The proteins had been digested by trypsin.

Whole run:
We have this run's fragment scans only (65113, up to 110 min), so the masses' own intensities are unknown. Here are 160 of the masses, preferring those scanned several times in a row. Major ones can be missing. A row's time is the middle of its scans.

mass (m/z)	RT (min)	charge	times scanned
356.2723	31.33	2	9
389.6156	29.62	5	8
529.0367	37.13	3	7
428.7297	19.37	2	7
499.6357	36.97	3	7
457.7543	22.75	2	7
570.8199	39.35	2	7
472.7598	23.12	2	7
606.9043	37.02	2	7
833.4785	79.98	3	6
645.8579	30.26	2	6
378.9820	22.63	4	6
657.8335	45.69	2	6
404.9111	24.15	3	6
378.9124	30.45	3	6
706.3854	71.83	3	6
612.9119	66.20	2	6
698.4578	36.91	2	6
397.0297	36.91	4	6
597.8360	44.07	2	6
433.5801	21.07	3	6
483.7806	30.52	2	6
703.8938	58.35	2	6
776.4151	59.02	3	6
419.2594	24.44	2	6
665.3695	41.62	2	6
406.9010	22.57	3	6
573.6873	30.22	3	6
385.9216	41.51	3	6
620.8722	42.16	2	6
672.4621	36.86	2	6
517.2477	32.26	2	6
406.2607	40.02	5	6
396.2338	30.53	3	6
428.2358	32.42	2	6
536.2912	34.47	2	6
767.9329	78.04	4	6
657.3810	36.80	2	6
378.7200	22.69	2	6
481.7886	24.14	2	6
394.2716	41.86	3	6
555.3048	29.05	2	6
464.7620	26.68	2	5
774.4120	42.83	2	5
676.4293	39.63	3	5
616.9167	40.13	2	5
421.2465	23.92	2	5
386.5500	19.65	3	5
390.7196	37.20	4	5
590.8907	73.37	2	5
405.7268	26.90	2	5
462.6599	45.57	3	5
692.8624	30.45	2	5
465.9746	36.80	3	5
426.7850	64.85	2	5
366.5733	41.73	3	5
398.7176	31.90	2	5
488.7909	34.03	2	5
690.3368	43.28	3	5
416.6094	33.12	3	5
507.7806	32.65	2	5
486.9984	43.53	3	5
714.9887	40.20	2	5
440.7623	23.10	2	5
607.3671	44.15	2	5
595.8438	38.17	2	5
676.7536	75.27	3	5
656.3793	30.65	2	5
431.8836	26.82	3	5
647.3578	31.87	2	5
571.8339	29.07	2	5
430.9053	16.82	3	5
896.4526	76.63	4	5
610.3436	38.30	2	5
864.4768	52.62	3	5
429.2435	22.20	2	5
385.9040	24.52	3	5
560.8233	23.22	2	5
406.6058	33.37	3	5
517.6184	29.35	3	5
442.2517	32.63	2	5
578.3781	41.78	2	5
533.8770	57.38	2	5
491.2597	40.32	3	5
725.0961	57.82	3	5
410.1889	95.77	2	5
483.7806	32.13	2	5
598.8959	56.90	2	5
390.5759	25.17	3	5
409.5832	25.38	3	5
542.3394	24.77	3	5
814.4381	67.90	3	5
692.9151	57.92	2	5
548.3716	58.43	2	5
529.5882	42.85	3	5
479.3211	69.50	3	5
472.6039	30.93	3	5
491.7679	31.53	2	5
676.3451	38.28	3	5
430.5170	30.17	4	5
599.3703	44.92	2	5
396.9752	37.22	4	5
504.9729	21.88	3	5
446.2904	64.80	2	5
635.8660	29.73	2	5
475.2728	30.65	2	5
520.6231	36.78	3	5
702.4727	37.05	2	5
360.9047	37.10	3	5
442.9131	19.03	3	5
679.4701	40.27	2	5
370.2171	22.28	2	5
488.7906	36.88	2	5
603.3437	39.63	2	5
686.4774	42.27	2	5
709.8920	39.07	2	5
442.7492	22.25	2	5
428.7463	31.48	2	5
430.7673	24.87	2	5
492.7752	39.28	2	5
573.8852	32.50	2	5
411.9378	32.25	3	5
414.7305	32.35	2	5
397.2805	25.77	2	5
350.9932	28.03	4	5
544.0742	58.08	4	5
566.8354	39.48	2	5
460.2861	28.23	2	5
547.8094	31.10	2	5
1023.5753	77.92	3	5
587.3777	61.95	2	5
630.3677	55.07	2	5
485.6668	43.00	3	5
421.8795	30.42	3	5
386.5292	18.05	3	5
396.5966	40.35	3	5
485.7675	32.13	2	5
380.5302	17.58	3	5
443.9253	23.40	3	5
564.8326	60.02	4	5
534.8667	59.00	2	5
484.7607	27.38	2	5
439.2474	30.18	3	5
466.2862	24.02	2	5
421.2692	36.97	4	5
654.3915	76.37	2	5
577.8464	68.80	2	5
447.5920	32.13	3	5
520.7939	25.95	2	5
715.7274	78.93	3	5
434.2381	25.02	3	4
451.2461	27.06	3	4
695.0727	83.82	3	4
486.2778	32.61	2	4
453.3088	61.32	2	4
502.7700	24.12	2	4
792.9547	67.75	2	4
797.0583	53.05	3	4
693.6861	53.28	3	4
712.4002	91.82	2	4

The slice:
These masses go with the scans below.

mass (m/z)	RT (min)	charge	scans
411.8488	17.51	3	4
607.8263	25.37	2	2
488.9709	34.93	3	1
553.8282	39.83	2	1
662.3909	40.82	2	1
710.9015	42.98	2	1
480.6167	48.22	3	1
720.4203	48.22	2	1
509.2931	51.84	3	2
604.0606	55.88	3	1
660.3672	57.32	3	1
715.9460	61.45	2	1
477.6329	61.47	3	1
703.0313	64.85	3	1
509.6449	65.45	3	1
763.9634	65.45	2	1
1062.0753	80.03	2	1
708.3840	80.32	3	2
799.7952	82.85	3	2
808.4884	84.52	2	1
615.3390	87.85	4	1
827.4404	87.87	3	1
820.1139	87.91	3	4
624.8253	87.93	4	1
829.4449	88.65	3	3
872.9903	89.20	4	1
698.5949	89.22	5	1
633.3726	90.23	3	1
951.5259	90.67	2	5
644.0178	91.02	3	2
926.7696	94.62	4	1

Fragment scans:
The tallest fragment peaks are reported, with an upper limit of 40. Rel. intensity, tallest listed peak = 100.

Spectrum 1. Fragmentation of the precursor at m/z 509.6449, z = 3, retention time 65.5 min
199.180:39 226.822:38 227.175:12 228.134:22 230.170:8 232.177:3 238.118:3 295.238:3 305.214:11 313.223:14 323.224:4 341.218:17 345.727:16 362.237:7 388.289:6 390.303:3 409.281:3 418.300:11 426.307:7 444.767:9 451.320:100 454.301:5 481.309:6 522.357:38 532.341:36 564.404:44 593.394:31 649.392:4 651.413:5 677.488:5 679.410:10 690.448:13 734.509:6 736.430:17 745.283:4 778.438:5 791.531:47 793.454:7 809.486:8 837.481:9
Matches:
  [TMTpro]-LNFGTPAAK[TMTpro] - 99%
Annotation: 305.214 (intact tag), 345.727 (y4++), 390.303 (a1), 418.300 (b1), 451.320 (y1), 522.357 (y2), 532.341 (b2), 593.394 (y3), 651.413 (a3), 679.410 (b3), 690.448 (y4), 736.430 (b4), 809.486 (a5), 837.481 (b5)

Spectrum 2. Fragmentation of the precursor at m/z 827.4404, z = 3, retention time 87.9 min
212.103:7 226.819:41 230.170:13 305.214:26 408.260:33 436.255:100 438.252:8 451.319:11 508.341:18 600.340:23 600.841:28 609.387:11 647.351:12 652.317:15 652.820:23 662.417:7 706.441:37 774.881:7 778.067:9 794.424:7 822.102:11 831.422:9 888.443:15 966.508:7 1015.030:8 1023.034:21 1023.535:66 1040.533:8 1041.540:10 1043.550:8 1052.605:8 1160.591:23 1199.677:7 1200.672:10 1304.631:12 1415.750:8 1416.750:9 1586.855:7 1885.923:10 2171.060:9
Matches: unknown

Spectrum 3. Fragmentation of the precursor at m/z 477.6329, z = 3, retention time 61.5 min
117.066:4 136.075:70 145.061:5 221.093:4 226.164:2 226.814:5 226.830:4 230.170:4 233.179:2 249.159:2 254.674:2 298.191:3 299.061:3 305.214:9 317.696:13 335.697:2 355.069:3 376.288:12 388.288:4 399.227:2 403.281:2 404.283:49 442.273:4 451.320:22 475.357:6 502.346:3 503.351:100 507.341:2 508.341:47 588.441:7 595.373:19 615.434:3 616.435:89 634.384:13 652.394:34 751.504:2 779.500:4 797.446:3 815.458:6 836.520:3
Matches:
  [TMTpro]-VVLYGSGK[TMTpro] - 99%
Annotation: 117.066 (int GS-CO), 136.075 (imm(Y)), 145.061 (int GS), 221.093 (int YG), 226.164 (y1++), 254.674 (y2++), 298.191 (y3++), 305.214 (intact tag), 317.696 (y4-H2O++), 376.288 (a1), 399.227 (y5-H2O++), 404.283 (b1), 451.320 (y1), 475.357 (a2), 503.351 (b2), 508.341 (y2), 588.441 (a3), 595.373 (y3), 616.435 (b3), 634.384 (y4-H2O), 652.394 (y4), 751.504 (a4), 779.500 (b4), 797.446 (y5-H2O), 815.458 (y5), 836.520 (b5)

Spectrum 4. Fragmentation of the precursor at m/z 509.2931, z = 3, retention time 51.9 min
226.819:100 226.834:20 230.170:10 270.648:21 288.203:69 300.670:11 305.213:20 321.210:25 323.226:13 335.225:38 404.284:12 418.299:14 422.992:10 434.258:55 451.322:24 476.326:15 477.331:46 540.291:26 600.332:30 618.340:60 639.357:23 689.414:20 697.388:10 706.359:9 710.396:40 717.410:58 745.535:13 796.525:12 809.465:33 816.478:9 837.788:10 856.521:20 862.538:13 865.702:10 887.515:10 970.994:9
Matches:
  [TMTpro]-EPSVVAVHDLR - 99%
Annotation: 270.648 (y4++), 288.203 (y2), 305.213 (intact tag), 434.258 (b1), 540.291 (y4), 600.332 (b3-H2O), 618.340 (b3), 639.357 (y5), 689.414 (a4), 710.396 (y6), 717.410 (b4), 809.465 (y7), 816.478 (b5), 887.515 (b6)

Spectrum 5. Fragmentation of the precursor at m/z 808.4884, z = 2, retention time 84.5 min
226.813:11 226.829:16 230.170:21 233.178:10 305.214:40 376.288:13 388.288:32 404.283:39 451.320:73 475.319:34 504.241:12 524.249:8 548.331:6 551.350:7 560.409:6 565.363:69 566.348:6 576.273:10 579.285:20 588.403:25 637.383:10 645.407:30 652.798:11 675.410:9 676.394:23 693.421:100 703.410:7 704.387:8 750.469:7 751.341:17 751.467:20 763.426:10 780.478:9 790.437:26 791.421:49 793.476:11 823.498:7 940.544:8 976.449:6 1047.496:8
Matches:
  [TMTpro]-VFLEFPAGK[TMTpro] - 98%
Annotation: 305.214 (intact tag), 376.288 (a1), 404.283 (b1), 451.320 (y1), 551.350 (b2), 793.476 (b4), 823.498 (y5), 940.544 (b5)

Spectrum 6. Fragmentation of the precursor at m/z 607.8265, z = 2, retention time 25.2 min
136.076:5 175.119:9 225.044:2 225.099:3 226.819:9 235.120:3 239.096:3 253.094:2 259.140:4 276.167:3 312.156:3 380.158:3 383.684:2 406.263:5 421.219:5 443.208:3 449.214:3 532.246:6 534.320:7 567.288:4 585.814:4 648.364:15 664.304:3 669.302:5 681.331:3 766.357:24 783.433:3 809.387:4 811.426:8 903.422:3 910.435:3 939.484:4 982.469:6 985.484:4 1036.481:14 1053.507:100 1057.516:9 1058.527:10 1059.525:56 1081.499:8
Matches:
  [TMTpro]-TQNYQTR - 99%
Annotation: 136.076 (imm(Y)), 175.119 (y1), 259.140 (y2-NH3), 276.167 (y2), 406.263 (b1), 534.320 (b2), 567.288 (y4), 648.364 (b3), 664.304 (y5-NH3), 681.331 (y5), 783.433 (a4), 809.387 (y6), 811.426 (b4), 939.484 (b5)

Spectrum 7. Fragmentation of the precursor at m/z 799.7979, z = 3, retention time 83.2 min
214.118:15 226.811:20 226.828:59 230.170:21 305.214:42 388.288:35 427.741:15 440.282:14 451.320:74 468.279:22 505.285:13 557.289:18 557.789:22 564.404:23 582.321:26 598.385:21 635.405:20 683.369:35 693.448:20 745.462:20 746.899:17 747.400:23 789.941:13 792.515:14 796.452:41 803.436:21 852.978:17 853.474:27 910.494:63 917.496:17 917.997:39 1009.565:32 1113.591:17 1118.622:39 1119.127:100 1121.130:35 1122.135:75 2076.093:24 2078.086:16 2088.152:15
Matches:
  [TMTpro]-STFRPNPIGMSLVELK[TMTpro] - 90%
Annotation: 305.214 (intact tag), 451.320 (y1), 564.404 (y2), 693.448 (y3), 746.899 (b11++), 747.400 (b11++ 13C), 792.515 (y4), 803.436 (b12++), 852.978 (b13++), 853.474 (b13++ 13C), 917.496 (b14++)

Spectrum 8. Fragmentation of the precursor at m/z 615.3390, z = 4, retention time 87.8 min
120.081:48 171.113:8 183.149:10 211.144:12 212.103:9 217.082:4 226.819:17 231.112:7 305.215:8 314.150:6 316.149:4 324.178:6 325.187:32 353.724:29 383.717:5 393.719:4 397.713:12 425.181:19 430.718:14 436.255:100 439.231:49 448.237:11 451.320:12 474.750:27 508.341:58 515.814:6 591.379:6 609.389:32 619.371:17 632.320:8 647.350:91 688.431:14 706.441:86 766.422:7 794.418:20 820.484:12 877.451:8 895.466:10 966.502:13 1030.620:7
Matches:
  [TMTpro]-MPNFTAVTDFPLNPTGK[TMTpro] - 99%
Annotation: 120.081 (imm(F)), 171.113 (int AV), 183.149 (int PL-CO), 211.144 (int PL), 212.103 (int PN), 217.082 (int TD), 305.215 (intact tag), 316.149 (int VTD), 325.187 (int PLN), 353.724 (y4++), 436.255 (b1), 451.320 (y1), 508.341 (y2), 515.814 (y7++), 591.379 (y3-H2O), 609.389 (y3), 647.350 (b3), 688.431 (y4-H2O), 706.441 (y4), 766.422 (a4), 794.418 (b4), 820.484 (y5), 877.451 (b5-H2O), 895.466 (b5), 966.502 (b6), 1030.620 (y7)

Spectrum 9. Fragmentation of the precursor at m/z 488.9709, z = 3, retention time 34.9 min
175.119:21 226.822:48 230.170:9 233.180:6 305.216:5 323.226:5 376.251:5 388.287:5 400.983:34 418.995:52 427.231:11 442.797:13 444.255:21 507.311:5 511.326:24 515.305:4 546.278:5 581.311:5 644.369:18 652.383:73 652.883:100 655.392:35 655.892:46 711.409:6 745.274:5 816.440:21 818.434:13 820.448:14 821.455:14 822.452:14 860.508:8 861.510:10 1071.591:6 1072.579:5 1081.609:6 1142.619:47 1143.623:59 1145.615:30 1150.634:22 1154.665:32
Matches:
  [TMTpro]-FK[TMTpro]HPATR - 90%
Annotation: 175.119 (y1), 305.216 (intact tag), 427.231 (y4-NH3), 442.797 (b2++), 444.255 (y4), 507.311 (y6++), 511.326 (b3++), 581.311 (y5)

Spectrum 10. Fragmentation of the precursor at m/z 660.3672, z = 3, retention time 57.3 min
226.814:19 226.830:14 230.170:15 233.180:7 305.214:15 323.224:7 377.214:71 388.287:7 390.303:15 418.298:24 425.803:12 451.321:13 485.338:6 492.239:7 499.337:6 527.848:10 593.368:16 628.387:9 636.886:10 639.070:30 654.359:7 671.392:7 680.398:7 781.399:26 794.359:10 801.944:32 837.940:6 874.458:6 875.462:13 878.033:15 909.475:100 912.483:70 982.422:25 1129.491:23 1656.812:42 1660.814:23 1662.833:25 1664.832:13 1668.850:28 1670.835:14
Matches:
  [TMTpro]-IK[TMTpro]FGMSSQDTTR - 99%
Annotation: 305.214 (intact tag), 377.214 (y3), 390.303 (a1), 418.298 (b1), 425.803 (b2++), 492.239 (y4), 499.337 (b3++), 527.848 (b4++), 593.368 (b5++), 636.886 (b6++), 654.359 (parent-H2O+++), 671.392 (b7-H2O++), 680.398 (b7++), 781.399 (y11++), 794.359 (y7), 801.944 (b9++), 982.422 (y9), 1129.491 (y10)

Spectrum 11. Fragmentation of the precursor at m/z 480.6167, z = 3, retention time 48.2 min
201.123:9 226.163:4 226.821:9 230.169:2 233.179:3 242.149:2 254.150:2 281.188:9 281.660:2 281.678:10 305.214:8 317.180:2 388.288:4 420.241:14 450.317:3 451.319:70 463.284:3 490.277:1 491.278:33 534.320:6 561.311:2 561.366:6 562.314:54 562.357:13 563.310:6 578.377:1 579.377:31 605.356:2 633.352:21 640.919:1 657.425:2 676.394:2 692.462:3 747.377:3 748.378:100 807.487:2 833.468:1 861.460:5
Matches:
  [TMTpro]-DAAADLQK[TMTpro] - 99%
Annotation: 226.163 (y1++), 242.149 (int LQ), 281.678 (y2-NH3++), 305.214 (intact tag), 420.241 (b1), 451.319 (y1), 463.284 (a2), 491.278 (b2), 534.320 (a3), 561.366 (y2-H2O), 562.314 (b3), 562.357 (y2-NH3), 579.377 (y2), 605.356 (a4), 633.352 (b4), 692.462 (y3), 748.378 (b5), 807.487 (y4), 833.468 (a6), 861.460 (b6)

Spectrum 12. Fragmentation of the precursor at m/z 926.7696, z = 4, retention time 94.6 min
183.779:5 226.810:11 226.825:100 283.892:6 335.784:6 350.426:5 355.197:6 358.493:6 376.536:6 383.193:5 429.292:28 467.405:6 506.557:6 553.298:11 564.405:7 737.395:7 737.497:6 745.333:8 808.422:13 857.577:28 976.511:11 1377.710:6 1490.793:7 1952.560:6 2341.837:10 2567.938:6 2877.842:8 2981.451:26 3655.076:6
Matches:
  [TMTpro]-TM[Oxidation]PSAPAPDGLPSETQIAQSLAHLLPPVLK[TMTpro] - 60%
Annotation: 355.197 (int GLPS), 383.193 (int PDGL), 429.292 (y5++), 553.298 (b2), 564.405 (y2), 808.422 (b5), 857.577 (y5), 976.511 (b7)

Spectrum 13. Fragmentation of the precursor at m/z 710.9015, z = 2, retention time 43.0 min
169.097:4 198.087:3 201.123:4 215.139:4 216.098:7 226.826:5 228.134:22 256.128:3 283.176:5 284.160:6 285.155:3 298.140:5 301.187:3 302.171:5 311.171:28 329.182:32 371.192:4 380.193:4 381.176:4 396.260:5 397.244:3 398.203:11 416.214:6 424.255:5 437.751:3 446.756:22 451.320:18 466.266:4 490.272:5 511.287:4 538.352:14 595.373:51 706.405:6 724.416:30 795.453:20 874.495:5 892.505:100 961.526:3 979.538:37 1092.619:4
Matches:
  LNTLSPAEGSK[TMTpro] - 99%
Annotation: 169.097 (int PA), 198.087 (int NT-H2O), 201.123 (int LS), 215.139 (int TL), 216.098 (int NT), 228.134 (b2), 256.128 (int SPA), 284.160 (int TLS-H2O), 298.140 (int PAE), 301.187 (a3), 302.171 (int TLS), 311.171 (b3-H2O), 329.182 (b3), 416.214 (int NTLS), 424.255 (b4-H2O), 437.751 (y6-H2O++), 446.756 (y6++), 451.320 (y1), 490.272 (y7++), 511.287 (b5-H2O), 538.352 (y2), 595.373 (y3), 706.405 (y4-H2O), 724.416 (y4), 795.453 (y5), 874.495 (y6-H2O), 892.505 (y6), 961.526 (y7-H2O), 979.538 (y7), 1092.619 (y8)

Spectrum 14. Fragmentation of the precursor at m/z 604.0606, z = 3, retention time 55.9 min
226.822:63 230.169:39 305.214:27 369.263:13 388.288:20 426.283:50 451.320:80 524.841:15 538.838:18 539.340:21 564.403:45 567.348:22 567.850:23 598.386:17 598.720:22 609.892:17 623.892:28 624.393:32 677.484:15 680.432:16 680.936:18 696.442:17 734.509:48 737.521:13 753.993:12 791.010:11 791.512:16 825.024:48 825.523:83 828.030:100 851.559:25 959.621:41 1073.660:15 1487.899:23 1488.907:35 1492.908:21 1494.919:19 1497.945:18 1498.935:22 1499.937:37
Matches:
  [TMTpro]-K[TMTpro]NPQGLLK[TMTpro] - 99%
Annotation: 305.214 (intact tag), 369.263 (b1++), 426.283 (b2++), 451.320 (y1), 538.838 (b4++), 539.340 (b4++ 13C), 564.403 (y2), 567.348 (b5++), 567.850 (b5++ 13C), 598.386 (parent-NH3+++), 598.720 (parent-NH3+++ 13C), 623.892 (b6++), 624.393 (b6++ 13C), 677.484 (y3), 680.432 (b7++), 680.936 (b7++ 13C), 734.509 (y4), 737.521 (b1), 851.559 (b2), 959.621 (y6), 1073.660 (y7)

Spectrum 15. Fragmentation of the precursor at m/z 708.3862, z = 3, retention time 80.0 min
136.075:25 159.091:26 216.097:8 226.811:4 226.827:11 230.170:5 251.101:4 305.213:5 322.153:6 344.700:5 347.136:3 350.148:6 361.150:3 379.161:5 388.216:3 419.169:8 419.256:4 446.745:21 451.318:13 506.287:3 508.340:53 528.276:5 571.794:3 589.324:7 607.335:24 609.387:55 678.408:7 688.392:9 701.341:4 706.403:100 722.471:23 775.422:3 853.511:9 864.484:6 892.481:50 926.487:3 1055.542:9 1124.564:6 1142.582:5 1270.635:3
Matches:
  [TMTpro]-NSTVWYSQMLTGK[TMTpro] - 99%
Annotation: 136.075 (imm(Y)), 159.091 (imm(W)), 216.097 (int SQ), 251.101 (int YS), 305.213 (intact tag), 322.153 (int WY-CO), 347.136 (int SQM), 350.148 (int WY), 361.150 (int YSQ-H2O), 379.161 (int YSQ), 419.256 (b1), 451.318 (y1), 506.287 (b2), 508.340 (y2), 589.324 (b3-H2O), 607.335 (b3), 609.387 (y3), 678.408 (a4), 688.392 (b4-H2O), 706.403 (b4), 722.471 (y4), 853.511 (y5), 864.484 (a5), 892.481 (b5), 1055.542 (b6), 1124.564 (b7-H2O), 1142.582 (b7), 1270.635 (b8)

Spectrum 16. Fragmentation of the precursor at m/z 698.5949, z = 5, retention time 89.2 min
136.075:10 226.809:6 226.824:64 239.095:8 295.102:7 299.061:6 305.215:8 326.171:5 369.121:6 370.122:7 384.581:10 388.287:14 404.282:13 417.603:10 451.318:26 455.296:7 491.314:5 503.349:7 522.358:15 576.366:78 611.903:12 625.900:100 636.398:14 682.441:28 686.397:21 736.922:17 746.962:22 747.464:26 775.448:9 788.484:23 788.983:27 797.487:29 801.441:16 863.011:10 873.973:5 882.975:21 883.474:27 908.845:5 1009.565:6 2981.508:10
Matches:
  [TMTpro]-VSLDK[TMTpro]VIETMYETGK[TMTpro]DMNAK[TMTpro] - 99%
Annotation: 136.075 (imm(Y)), 305.215 (intact tag), 404.282 (b1), 451.318 (y1), 491.314 (b2), 522.358 (y2), 576.366 (b5++), 625.900 (b6++), 636.398 (y3), 682.441 (b7++), 686.397 (y7++), 736.922 (y8++), 746.962 (b8++), 747.464 (b8++ 13C), 788.484 (b9-H2O++), 788.983 (b9-H2O++ 13C), 797.487 (b9++), 801.441 (y9++), 863.011 (b10++), 873.973 (y10-H2O++), 882.975 (y10++), 883.474 (y10++ 13C)

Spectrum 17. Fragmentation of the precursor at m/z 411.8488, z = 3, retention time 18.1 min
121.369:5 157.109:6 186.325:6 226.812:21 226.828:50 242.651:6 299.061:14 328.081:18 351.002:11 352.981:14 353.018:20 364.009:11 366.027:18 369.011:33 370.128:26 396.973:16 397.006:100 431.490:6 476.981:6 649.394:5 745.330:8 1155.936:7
Matches: no peptide assigned

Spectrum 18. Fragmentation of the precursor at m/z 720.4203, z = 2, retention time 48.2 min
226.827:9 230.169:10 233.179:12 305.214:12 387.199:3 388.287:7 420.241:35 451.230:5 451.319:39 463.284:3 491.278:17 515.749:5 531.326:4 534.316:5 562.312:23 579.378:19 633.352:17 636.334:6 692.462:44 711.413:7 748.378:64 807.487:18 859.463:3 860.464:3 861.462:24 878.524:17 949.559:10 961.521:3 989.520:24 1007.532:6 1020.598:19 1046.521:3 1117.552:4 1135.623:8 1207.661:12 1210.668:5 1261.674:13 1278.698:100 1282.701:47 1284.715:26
Same neutral mass as scan 11, in a different charge state and at about the same time. The peaks in common include scan 11's b3, b4, b5, b6, y1, y2, y3 and y4.
Matches:
  [TMTpro]-DAAADLQK[TMTpro] - 99%
Annotation: 305.214 (intact tag), 420.241 (b1), 451.319 (y1), 463.284 (a2), 491.278 (b2), 534.316 (a3), 562.312 (b3), 579.378 (y2), 633.352 (b4), 692.462 (y3), 711.413 (parent-H2O++), 748.378 (b5), 807.487 (y4), 861.462 (b6), 878.524 (y5), 949.559 (y6), 961.521 (a7), 989.520 (b7), 1020.598 (y7)

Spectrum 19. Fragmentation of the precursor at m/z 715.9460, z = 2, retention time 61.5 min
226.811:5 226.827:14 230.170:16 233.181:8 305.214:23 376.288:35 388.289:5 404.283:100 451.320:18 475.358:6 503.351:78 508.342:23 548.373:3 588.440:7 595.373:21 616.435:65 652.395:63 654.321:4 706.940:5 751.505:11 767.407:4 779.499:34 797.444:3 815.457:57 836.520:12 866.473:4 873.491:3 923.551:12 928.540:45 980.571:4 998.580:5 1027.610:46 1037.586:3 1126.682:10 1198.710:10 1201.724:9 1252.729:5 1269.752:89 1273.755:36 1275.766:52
The same neutral mass as scan 3, in a different charge state and at about the same time. Recurring here: scan 3's b3, b4, b5, y1, y2, y3, y4 and y5.
Matches:
  [TMTpro]-VVLYGSGK[TMTpro] - 99%
Annotation: 305.214 (intact tag), 376.288 (a1), 404.283 (b1), 451.320 (y1), 475.358 (a2), 503.351 (b2), 508.342 (y2), 588.440 (a3), 595.373 (y3), 616.435 (b3), 652.395 (y4), 706.940 (parent-H2O++), 751.505 (a4), 779.499 (b4), 797.444 (y5-H2O), 815.457 (y5), 836.520 (b5), 923.551 (b6), 928.540 (y6), 980.571 (b7), 1027.610 (y7)

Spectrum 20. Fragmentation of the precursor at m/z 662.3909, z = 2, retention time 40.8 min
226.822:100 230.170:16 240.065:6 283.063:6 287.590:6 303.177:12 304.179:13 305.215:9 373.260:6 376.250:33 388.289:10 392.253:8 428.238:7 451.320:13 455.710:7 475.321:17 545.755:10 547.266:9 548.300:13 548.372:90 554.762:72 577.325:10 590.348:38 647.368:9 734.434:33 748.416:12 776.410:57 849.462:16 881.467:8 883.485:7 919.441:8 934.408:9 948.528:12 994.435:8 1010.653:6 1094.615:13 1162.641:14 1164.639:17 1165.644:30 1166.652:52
Matches:
  [TMTpro]-AVDGEPK[TMTpro] - 99%
Annotation: 305.215 (intact tag), 376.250 (b1), 451.320 (y1), 475.321 (b2), 548.372 (y2), 590.348 (b3), 647.368 (b4), 734.434 (y4), 748.416 (a5), 776.410 (b5), 849.462 (y5), 948.528 (y6)

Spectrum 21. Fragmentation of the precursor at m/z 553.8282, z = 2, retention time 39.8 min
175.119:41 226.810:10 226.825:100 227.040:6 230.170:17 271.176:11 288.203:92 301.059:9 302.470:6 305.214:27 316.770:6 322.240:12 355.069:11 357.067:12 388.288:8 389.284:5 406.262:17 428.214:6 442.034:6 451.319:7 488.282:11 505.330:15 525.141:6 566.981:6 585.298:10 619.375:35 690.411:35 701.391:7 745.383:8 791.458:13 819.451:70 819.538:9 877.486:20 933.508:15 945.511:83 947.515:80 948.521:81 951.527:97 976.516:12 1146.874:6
Matches:
  [TMTpro]-TVNAEIR - 90%
Annotation: 175.119 (y1), 271.176 (y2-NH3), 288.203 (y2), 305.214 (intact tag), 406.262 (b1), 428.214 (int NAEI), 488.282 (y4), 505.330 (b2), 585.298 (y5-NH3), 619.375 (b3), 690.411 (b4), 701.391 (y6), 791.458 (a5), 819.451 (b5)

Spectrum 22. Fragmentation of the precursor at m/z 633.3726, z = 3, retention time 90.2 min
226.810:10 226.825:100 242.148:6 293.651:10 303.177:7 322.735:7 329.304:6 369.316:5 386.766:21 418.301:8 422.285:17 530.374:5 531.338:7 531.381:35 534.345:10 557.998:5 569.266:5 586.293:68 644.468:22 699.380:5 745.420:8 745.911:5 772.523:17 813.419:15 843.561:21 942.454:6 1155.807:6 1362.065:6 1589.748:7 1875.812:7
Matches:
  [TMTpro]-LLLQALENIPGEQR - 99%
Annotation: 242.148 (int LQ), 293.651 (y5++), 303.177 (y2), 418.301 (b1), 531.381 (b2), 569.266 (y5-NH3), 586.293 (y5), 644.468 (b3), 699.380 (y6), 772.523 (b4), 813.419 (y7), 843.561 (b5), 942.454 (y8)

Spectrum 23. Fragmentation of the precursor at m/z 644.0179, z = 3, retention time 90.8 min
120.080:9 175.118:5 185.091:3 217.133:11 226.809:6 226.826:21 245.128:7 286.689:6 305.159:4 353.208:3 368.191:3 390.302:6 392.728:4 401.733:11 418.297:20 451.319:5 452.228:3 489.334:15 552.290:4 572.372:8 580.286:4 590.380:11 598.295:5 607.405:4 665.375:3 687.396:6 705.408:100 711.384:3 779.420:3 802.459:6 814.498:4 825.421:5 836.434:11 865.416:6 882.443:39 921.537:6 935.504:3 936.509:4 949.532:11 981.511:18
Matches:
  [TMTpro]-IATDPFVGNLT[Formyl]FFR - 90%
Annotation: 120.080 (imm(F)), 175.118 (y1), 217.133 (int PF-CO), 245.128 (int PF), 305.159 (y2-NH3), 390.302 (a1), 418.297 (b1), 452.228 (y3-NH3), 489.334 (b2), 572.372 (b3-H2O), 580.286 (y4-H2O), 590.380 (b3), 598.295 (y4), 687.396 (b4-H2O), 705.408 (b4), 711.384 (y5), 802.459 (b5), 825.421 (y6), 865.416 (y7-NH3), 882.443 (y7), 921.537 (a6), 949.532 (b6), 981.511 (y8)

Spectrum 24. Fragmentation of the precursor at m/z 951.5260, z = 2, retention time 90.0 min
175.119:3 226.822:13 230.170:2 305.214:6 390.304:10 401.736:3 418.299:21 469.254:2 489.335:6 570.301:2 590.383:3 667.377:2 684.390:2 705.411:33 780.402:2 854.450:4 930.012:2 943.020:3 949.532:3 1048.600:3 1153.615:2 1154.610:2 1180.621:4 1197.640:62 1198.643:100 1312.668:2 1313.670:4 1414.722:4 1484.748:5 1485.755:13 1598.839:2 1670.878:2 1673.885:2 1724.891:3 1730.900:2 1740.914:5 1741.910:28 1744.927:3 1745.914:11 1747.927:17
Relative to scan 23, the neutral mass is about 27.99 Da lighter. Recurring here: that scan's b1, b2, b3, b4, b6 and y1. Moved by the same mass: scan 23's y4 to 570.301, y7 to 854.450.
Matches:
  [TMTpro]-IATDPFVGNLTFFR - 99%
Annotation: 175.119 (y1), 305.214 (intact tag), 390.304 (a1), 418.299 (b1), 469.254 (y3), 489.335 (b2), 570.301 (y4), 590.383 (b3), 705.411 (b4), 780.402 (y6-NH3), 854.450 (y7), 943.020 (parent-NH3++), 949.532 (b6), 1048.600 (b7), 1180.621 (y10-NH3), 1197.640 (y10), 1312.668 (y11), 1484.748 (y13)

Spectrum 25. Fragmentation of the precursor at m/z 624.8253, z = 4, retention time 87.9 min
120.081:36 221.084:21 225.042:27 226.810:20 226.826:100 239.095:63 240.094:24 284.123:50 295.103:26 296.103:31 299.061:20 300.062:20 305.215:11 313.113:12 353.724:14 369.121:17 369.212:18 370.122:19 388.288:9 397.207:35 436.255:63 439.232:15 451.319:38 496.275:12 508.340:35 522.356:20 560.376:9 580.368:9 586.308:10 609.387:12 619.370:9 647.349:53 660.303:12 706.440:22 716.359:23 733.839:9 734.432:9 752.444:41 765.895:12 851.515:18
Against scan 8, this peptide measures about 37.95 Da heavier. The peaks in common include scan 8's b1, b3, y1, y2, y3, y4 and y4++.
Matches:
  [TMTpro]-MPNFTAVTDFPLNPTGK[TMTpro] and a calcium ion in place of two protons (+37.947 Da), position not fixed by the fragments - 90%
Annotation: 120.081 (imm(F)), 305.215 (intact tag), 353.724 (y4++), 436.255 (b1), 451.319 (y1), 508.340 (y2), 609.387 (y3), 647.349 (b3), 706.440 (y4), 716.359 (y10++), 765.895 (y11++)

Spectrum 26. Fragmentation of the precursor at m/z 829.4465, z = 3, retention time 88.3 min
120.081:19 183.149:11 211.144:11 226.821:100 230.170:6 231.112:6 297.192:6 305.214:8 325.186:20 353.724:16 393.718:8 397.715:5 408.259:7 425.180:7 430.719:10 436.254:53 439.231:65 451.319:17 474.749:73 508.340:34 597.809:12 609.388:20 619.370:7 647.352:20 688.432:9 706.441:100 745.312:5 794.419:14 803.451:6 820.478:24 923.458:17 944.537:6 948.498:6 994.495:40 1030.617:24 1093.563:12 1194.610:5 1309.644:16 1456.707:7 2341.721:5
Against scan 8, the neutral mass is about 27.99 Da heavier. Shared peaks include scan 8's b4, y1, y2, y3, y4, y4++, y5 and y7. Shifted by that mass: scan 8's b5 to 923.458, b6 to 994.495.
Matches:
  [TMTpro]-MPNFT[Formyl]AVTDFPLNPTGK[TMTpro] - 90%
Annotation: 120.081 (imm(F)), 183.149 (int PL-CO), 211.144 (int PL), 305.214 (intact tag), 325.186 (int PLN), 353.724 (y4++), 408.259 (a1), 436.254 (b1), 451.319 (y1), 508.340 (y2), 609.388 (y3), 647.352 (b3), 688.432 (y4-H2O), 706.441 (y4), 794.419 (b4), 803.451 (y5-NH3), 820.478 (y5), 923.458 (b5), 994.495 (b6), 1030.617 (y7), 1093.563 (b7), 1194.610 (b8), 1309.644 (b9), 1456.707 (b10)

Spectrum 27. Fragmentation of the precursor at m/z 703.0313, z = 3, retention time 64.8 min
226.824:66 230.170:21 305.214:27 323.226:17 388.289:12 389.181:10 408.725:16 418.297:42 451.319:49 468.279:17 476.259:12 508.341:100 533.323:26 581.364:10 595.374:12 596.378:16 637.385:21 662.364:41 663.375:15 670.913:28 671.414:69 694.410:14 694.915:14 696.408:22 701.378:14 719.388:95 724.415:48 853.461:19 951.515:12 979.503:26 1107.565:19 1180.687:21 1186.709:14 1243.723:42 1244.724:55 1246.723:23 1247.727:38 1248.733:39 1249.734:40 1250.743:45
Matches:
  [TMTpro]-IN[Deamidated]EGPYQFESEGK[TMTpro] - 99%
Annotation: 305.214 (intact tag), 389.181 (int PYQ), 418.297 (b1), 451.319 (y1), 508.341 (y2), 533.323 (b2), 637.385 (y3), 662.364 (b3), 701.378 (b4-H2O), 719.388 (b4), 724.415 (y4), 853.461 (y5), 951.515 (a6), 979.503 (b6), 1107.565 (b7)

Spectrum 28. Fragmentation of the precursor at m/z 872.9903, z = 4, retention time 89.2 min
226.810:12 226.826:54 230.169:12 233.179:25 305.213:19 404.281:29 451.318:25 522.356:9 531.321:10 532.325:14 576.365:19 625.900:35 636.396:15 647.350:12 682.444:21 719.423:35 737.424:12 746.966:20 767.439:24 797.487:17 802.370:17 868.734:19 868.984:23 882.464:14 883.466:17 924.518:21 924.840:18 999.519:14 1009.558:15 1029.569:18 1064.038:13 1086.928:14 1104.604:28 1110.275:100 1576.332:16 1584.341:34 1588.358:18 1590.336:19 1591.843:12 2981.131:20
The same neutral mass as scan 16, at another charge and at about the same time. Shared peaks include that scan's b5++, b6++, b7++, b8++, b9++, y1, y2 and y3.
Matches:
  [TMTpro]-VSLDK[TMTpro]VIETMYETGK[TMTpro]DMNAK[TMTpro] - 99%
Annotation: 305.213 (intact tag), 404.281 (b1), 451.318 (y1), 522.356 (y2), 576.365 (b5++), 625.900 (b6++), 636.396 (y3), 682.444 (b7++), 719.423 (b4), 746.966 (b8++), 767.439 (y4), 797.487 (b9++), 868.734 (parent-NH3++++), 868.984 (parent-NH3++++ 13C), 882.464 (y5)

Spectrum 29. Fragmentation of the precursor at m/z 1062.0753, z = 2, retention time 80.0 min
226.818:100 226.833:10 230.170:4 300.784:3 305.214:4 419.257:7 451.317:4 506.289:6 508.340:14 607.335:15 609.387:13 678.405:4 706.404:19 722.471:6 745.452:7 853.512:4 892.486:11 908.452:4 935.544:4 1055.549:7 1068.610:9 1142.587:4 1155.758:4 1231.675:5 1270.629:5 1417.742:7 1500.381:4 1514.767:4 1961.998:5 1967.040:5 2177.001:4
Same neutral mass as scan 15, at another charge and at about the same time. Shared peaks include scan 15's b6, b7, b8, y1, y2, y3, y4 and y5.
Matches:
  [TMTpro]-NSTVWYSQMLTGK[TMTpro] - 99%
Annotation: 305.214 (intact tag), 419.257 (b1), 451.317 (y1), 506.289 (b2), 508.340 (y2), 607.335 (b3), 609.387 (y3), 678.405 (a4), 706.404 (b4), 722.471 (y4), 853.512 (y5), 892.486 (b5), 1055.549 (b6), 1068.610 (y7), 1142.587 (b7), 1231.675 (y8), 1270.629 (b8), 1417.742 (y9), 1514.767 (b10)

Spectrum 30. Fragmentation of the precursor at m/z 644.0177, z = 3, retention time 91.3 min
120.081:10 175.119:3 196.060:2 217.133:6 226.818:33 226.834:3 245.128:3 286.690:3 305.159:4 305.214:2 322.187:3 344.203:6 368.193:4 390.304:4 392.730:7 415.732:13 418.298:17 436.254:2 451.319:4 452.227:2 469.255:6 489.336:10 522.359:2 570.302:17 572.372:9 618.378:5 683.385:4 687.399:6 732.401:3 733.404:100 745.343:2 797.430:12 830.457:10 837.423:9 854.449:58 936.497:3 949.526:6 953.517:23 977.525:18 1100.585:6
Same precursor as scan 23. A modification may sit on another residue here, which would move the fragments between the two sites. Shared peaks include that scan's b1, b2 and y1.
Matches:
  [TMTpro]-IAT[Formyl]DPFVGNLTFFR - 90%
Annotation: 120.081 (imm(F)), 175.119 (y1), 217.133 (int PF-CO), 245.128 (int PF), 305.159 (y2-NH3), 305.214 (intact tag), 322.187 (y2), 390.304 (a1), 418.298 (b1), 452.227 (y3-NH3), 469.255 (y3), 489.336 (b2), 570.302 (y4), 618.378 (b3), 683.385 (y5), 733.404 (b4), 797.430 (y6), 830.457 (b5), 837.423 (y7-NH3), 854.449 (y7), 936.497 (y8-NH3), 949.526 (a6), 953.517 (y8), 977.525 (b6), 1100.585 (y9)

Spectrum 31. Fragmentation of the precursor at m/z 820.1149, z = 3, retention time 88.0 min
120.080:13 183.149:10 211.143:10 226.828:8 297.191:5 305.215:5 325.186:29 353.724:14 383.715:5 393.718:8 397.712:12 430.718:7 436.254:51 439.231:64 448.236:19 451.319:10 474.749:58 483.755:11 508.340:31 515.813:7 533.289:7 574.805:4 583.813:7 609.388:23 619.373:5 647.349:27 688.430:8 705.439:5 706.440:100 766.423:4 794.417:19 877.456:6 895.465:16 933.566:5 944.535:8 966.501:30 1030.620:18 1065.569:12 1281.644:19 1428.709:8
Same neutral mass as scan 8, in a different charge state and at about the same time. Shared peaks include scan 8's b6, y1, y2, y3, y4, y4++, y7 and y7++.
Matches:
  [TMTpro]-MPNFTAVTDFPLNPTGK[TMTpro] - 99%
Annotation: 120.080 (imm(F)), 183.149 (int PL-CO), 211.143 (int PL), 305.215 (intact tag), 325.186 (int PLN), 353.724 (y4++), 436.254 (b1), 451.319 (y1), 508.340 (y2), 515.813 (y7++), 609.388 (y3), 647.349 (b3), 688.430 (y4-H2O), 706.440 (y4), 766.423 (a4), 794.417 (b4), 877.456 (b5-H2O), 895.465 (b5), 933.566 (y6), 966.501 (b6), 1030.620 (y7), 1065.569 (b7), 1281.644 (b9), 1428.709 (b10)

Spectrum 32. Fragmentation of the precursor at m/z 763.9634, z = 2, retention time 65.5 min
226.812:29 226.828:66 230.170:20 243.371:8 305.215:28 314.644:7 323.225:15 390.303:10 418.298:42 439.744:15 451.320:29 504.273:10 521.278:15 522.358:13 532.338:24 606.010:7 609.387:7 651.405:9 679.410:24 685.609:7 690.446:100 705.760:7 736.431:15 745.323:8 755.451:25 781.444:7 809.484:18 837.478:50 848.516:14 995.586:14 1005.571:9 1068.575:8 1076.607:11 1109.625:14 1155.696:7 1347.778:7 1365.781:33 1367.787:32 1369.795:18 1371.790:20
The same neutral mass as scan 1, in a different charge state and at about the same time. Recurring here: that scan's b1, b2, b3, b4, b5, y1, y2 and y4.
Matches:
  [TMTpro]-LNFGTPAAK[TMTpro] - 99%
Annotation: 305.215 (intact tag), 390.303 (a1), 418.298 (b1), 451.320 (y1), 522.358 (y2), 532.338 (b2), 679.410 (b3), 690.446 (y4), 736.431 (b4), 755.451 (parent-NH3++), 809.484 (a5), 837.478 (b5), 848.516 (y6), 995.586 (y7), 1005.571 (b7), 1076.607 (b8), 1109.625 (y8)

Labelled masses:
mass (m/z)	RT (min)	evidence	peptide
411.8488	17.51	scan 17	unknown
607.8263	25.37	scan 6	[TMTpro]-TQNYQTR
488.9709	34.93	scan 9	[TMTpro]-FK[TMTpro]HPATR
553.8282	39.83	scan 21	[TMTpro]-TVNAEIR
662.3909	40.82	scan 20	[TMTpro]-AVDGEPK[TMTpro]
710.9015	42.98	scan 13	LNTLSPAEGSK[TMTpro]
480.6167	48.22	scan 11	[TMTpro]-DAAADLQK[TMTpro]
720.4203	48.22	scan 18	[TMTpro]-DAAADLQK[TMTpro]
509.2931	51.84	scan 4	[TMTpro]-EPSVVAVHDLR
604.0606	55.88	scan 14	[TMTpro]-K[TMTpro]NPQGLLK[TMTpro]
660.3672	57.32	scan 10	[TMTpro]-IK[TMTpro]FGMSSQDTTR
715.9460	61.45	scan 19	[TMTpro]-VVLYGSGK[TMTpro]
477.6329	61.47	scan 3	[TMTpro]-VVLYGSGK[TMTpro]
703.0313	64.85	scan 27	[TMTpro]-IN[Deamidated]EGPYQFESEGK[TMTpro]
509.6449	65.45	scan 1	[TMTpro]-LNFGTPAAK[TMTpro]
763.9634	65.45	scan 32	[TMTpro]-LNFGTPAAK[TMTpro]
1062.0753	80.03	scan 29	[TMTpro]-NSTVWYSQMLTGK[TMTpro]
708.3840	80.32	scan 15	[TMTpro]-NSTVWYSQMLTGK[TMTpro]
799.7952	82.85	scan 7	[TMTpro]-STFRPNPIGMSLVELK[TMTpro]
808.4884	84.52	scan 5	[TMTpro]-VFLEFPAGK[TMTpro]
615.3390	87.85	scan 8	[TMTpro]-MPNFTAVTDFPLNPTGK[TMTpro]
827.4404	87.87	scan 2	unknown
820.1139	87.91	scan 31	[TMTpro]-MPNFTAVTDFPLNPTGK[TMTpro]
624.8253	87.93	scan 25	[TMTpro]-MPNFTAVTDFPLNPTGK[TMTpro] with a calcium ion in place of two protons (+37.947 Da) (unlocalised)
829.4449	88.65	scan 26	[TMTpro]-MPNFT[Formyl]AVTDFPLNPTGK[TMTpro]
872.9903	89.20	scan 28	[TMTpro]-VSLDK[TMTpro]VIETMYETGK[TMTpro]DMNAK[TMTpro]
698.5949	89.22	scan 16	[TMTpro]-VSLDK[TMTpro]VIETMYETGK[TMTpro]DMNAK[TMTpro]
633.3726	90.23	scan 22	[TMTpro]-LLLQALENIPGEQR
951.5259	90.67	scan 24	[TMTpro]-IATDPFVGNLTFFR
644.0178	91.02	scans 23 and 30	[TMTpro]-IATDPFVGNLT[Formyl]FFR
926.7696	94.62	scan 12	[TMTpro]-TM[Oxidation]PSAPAPDGLPSETQIAQSLAHLLPPVLK[TMTpro] (uncertain)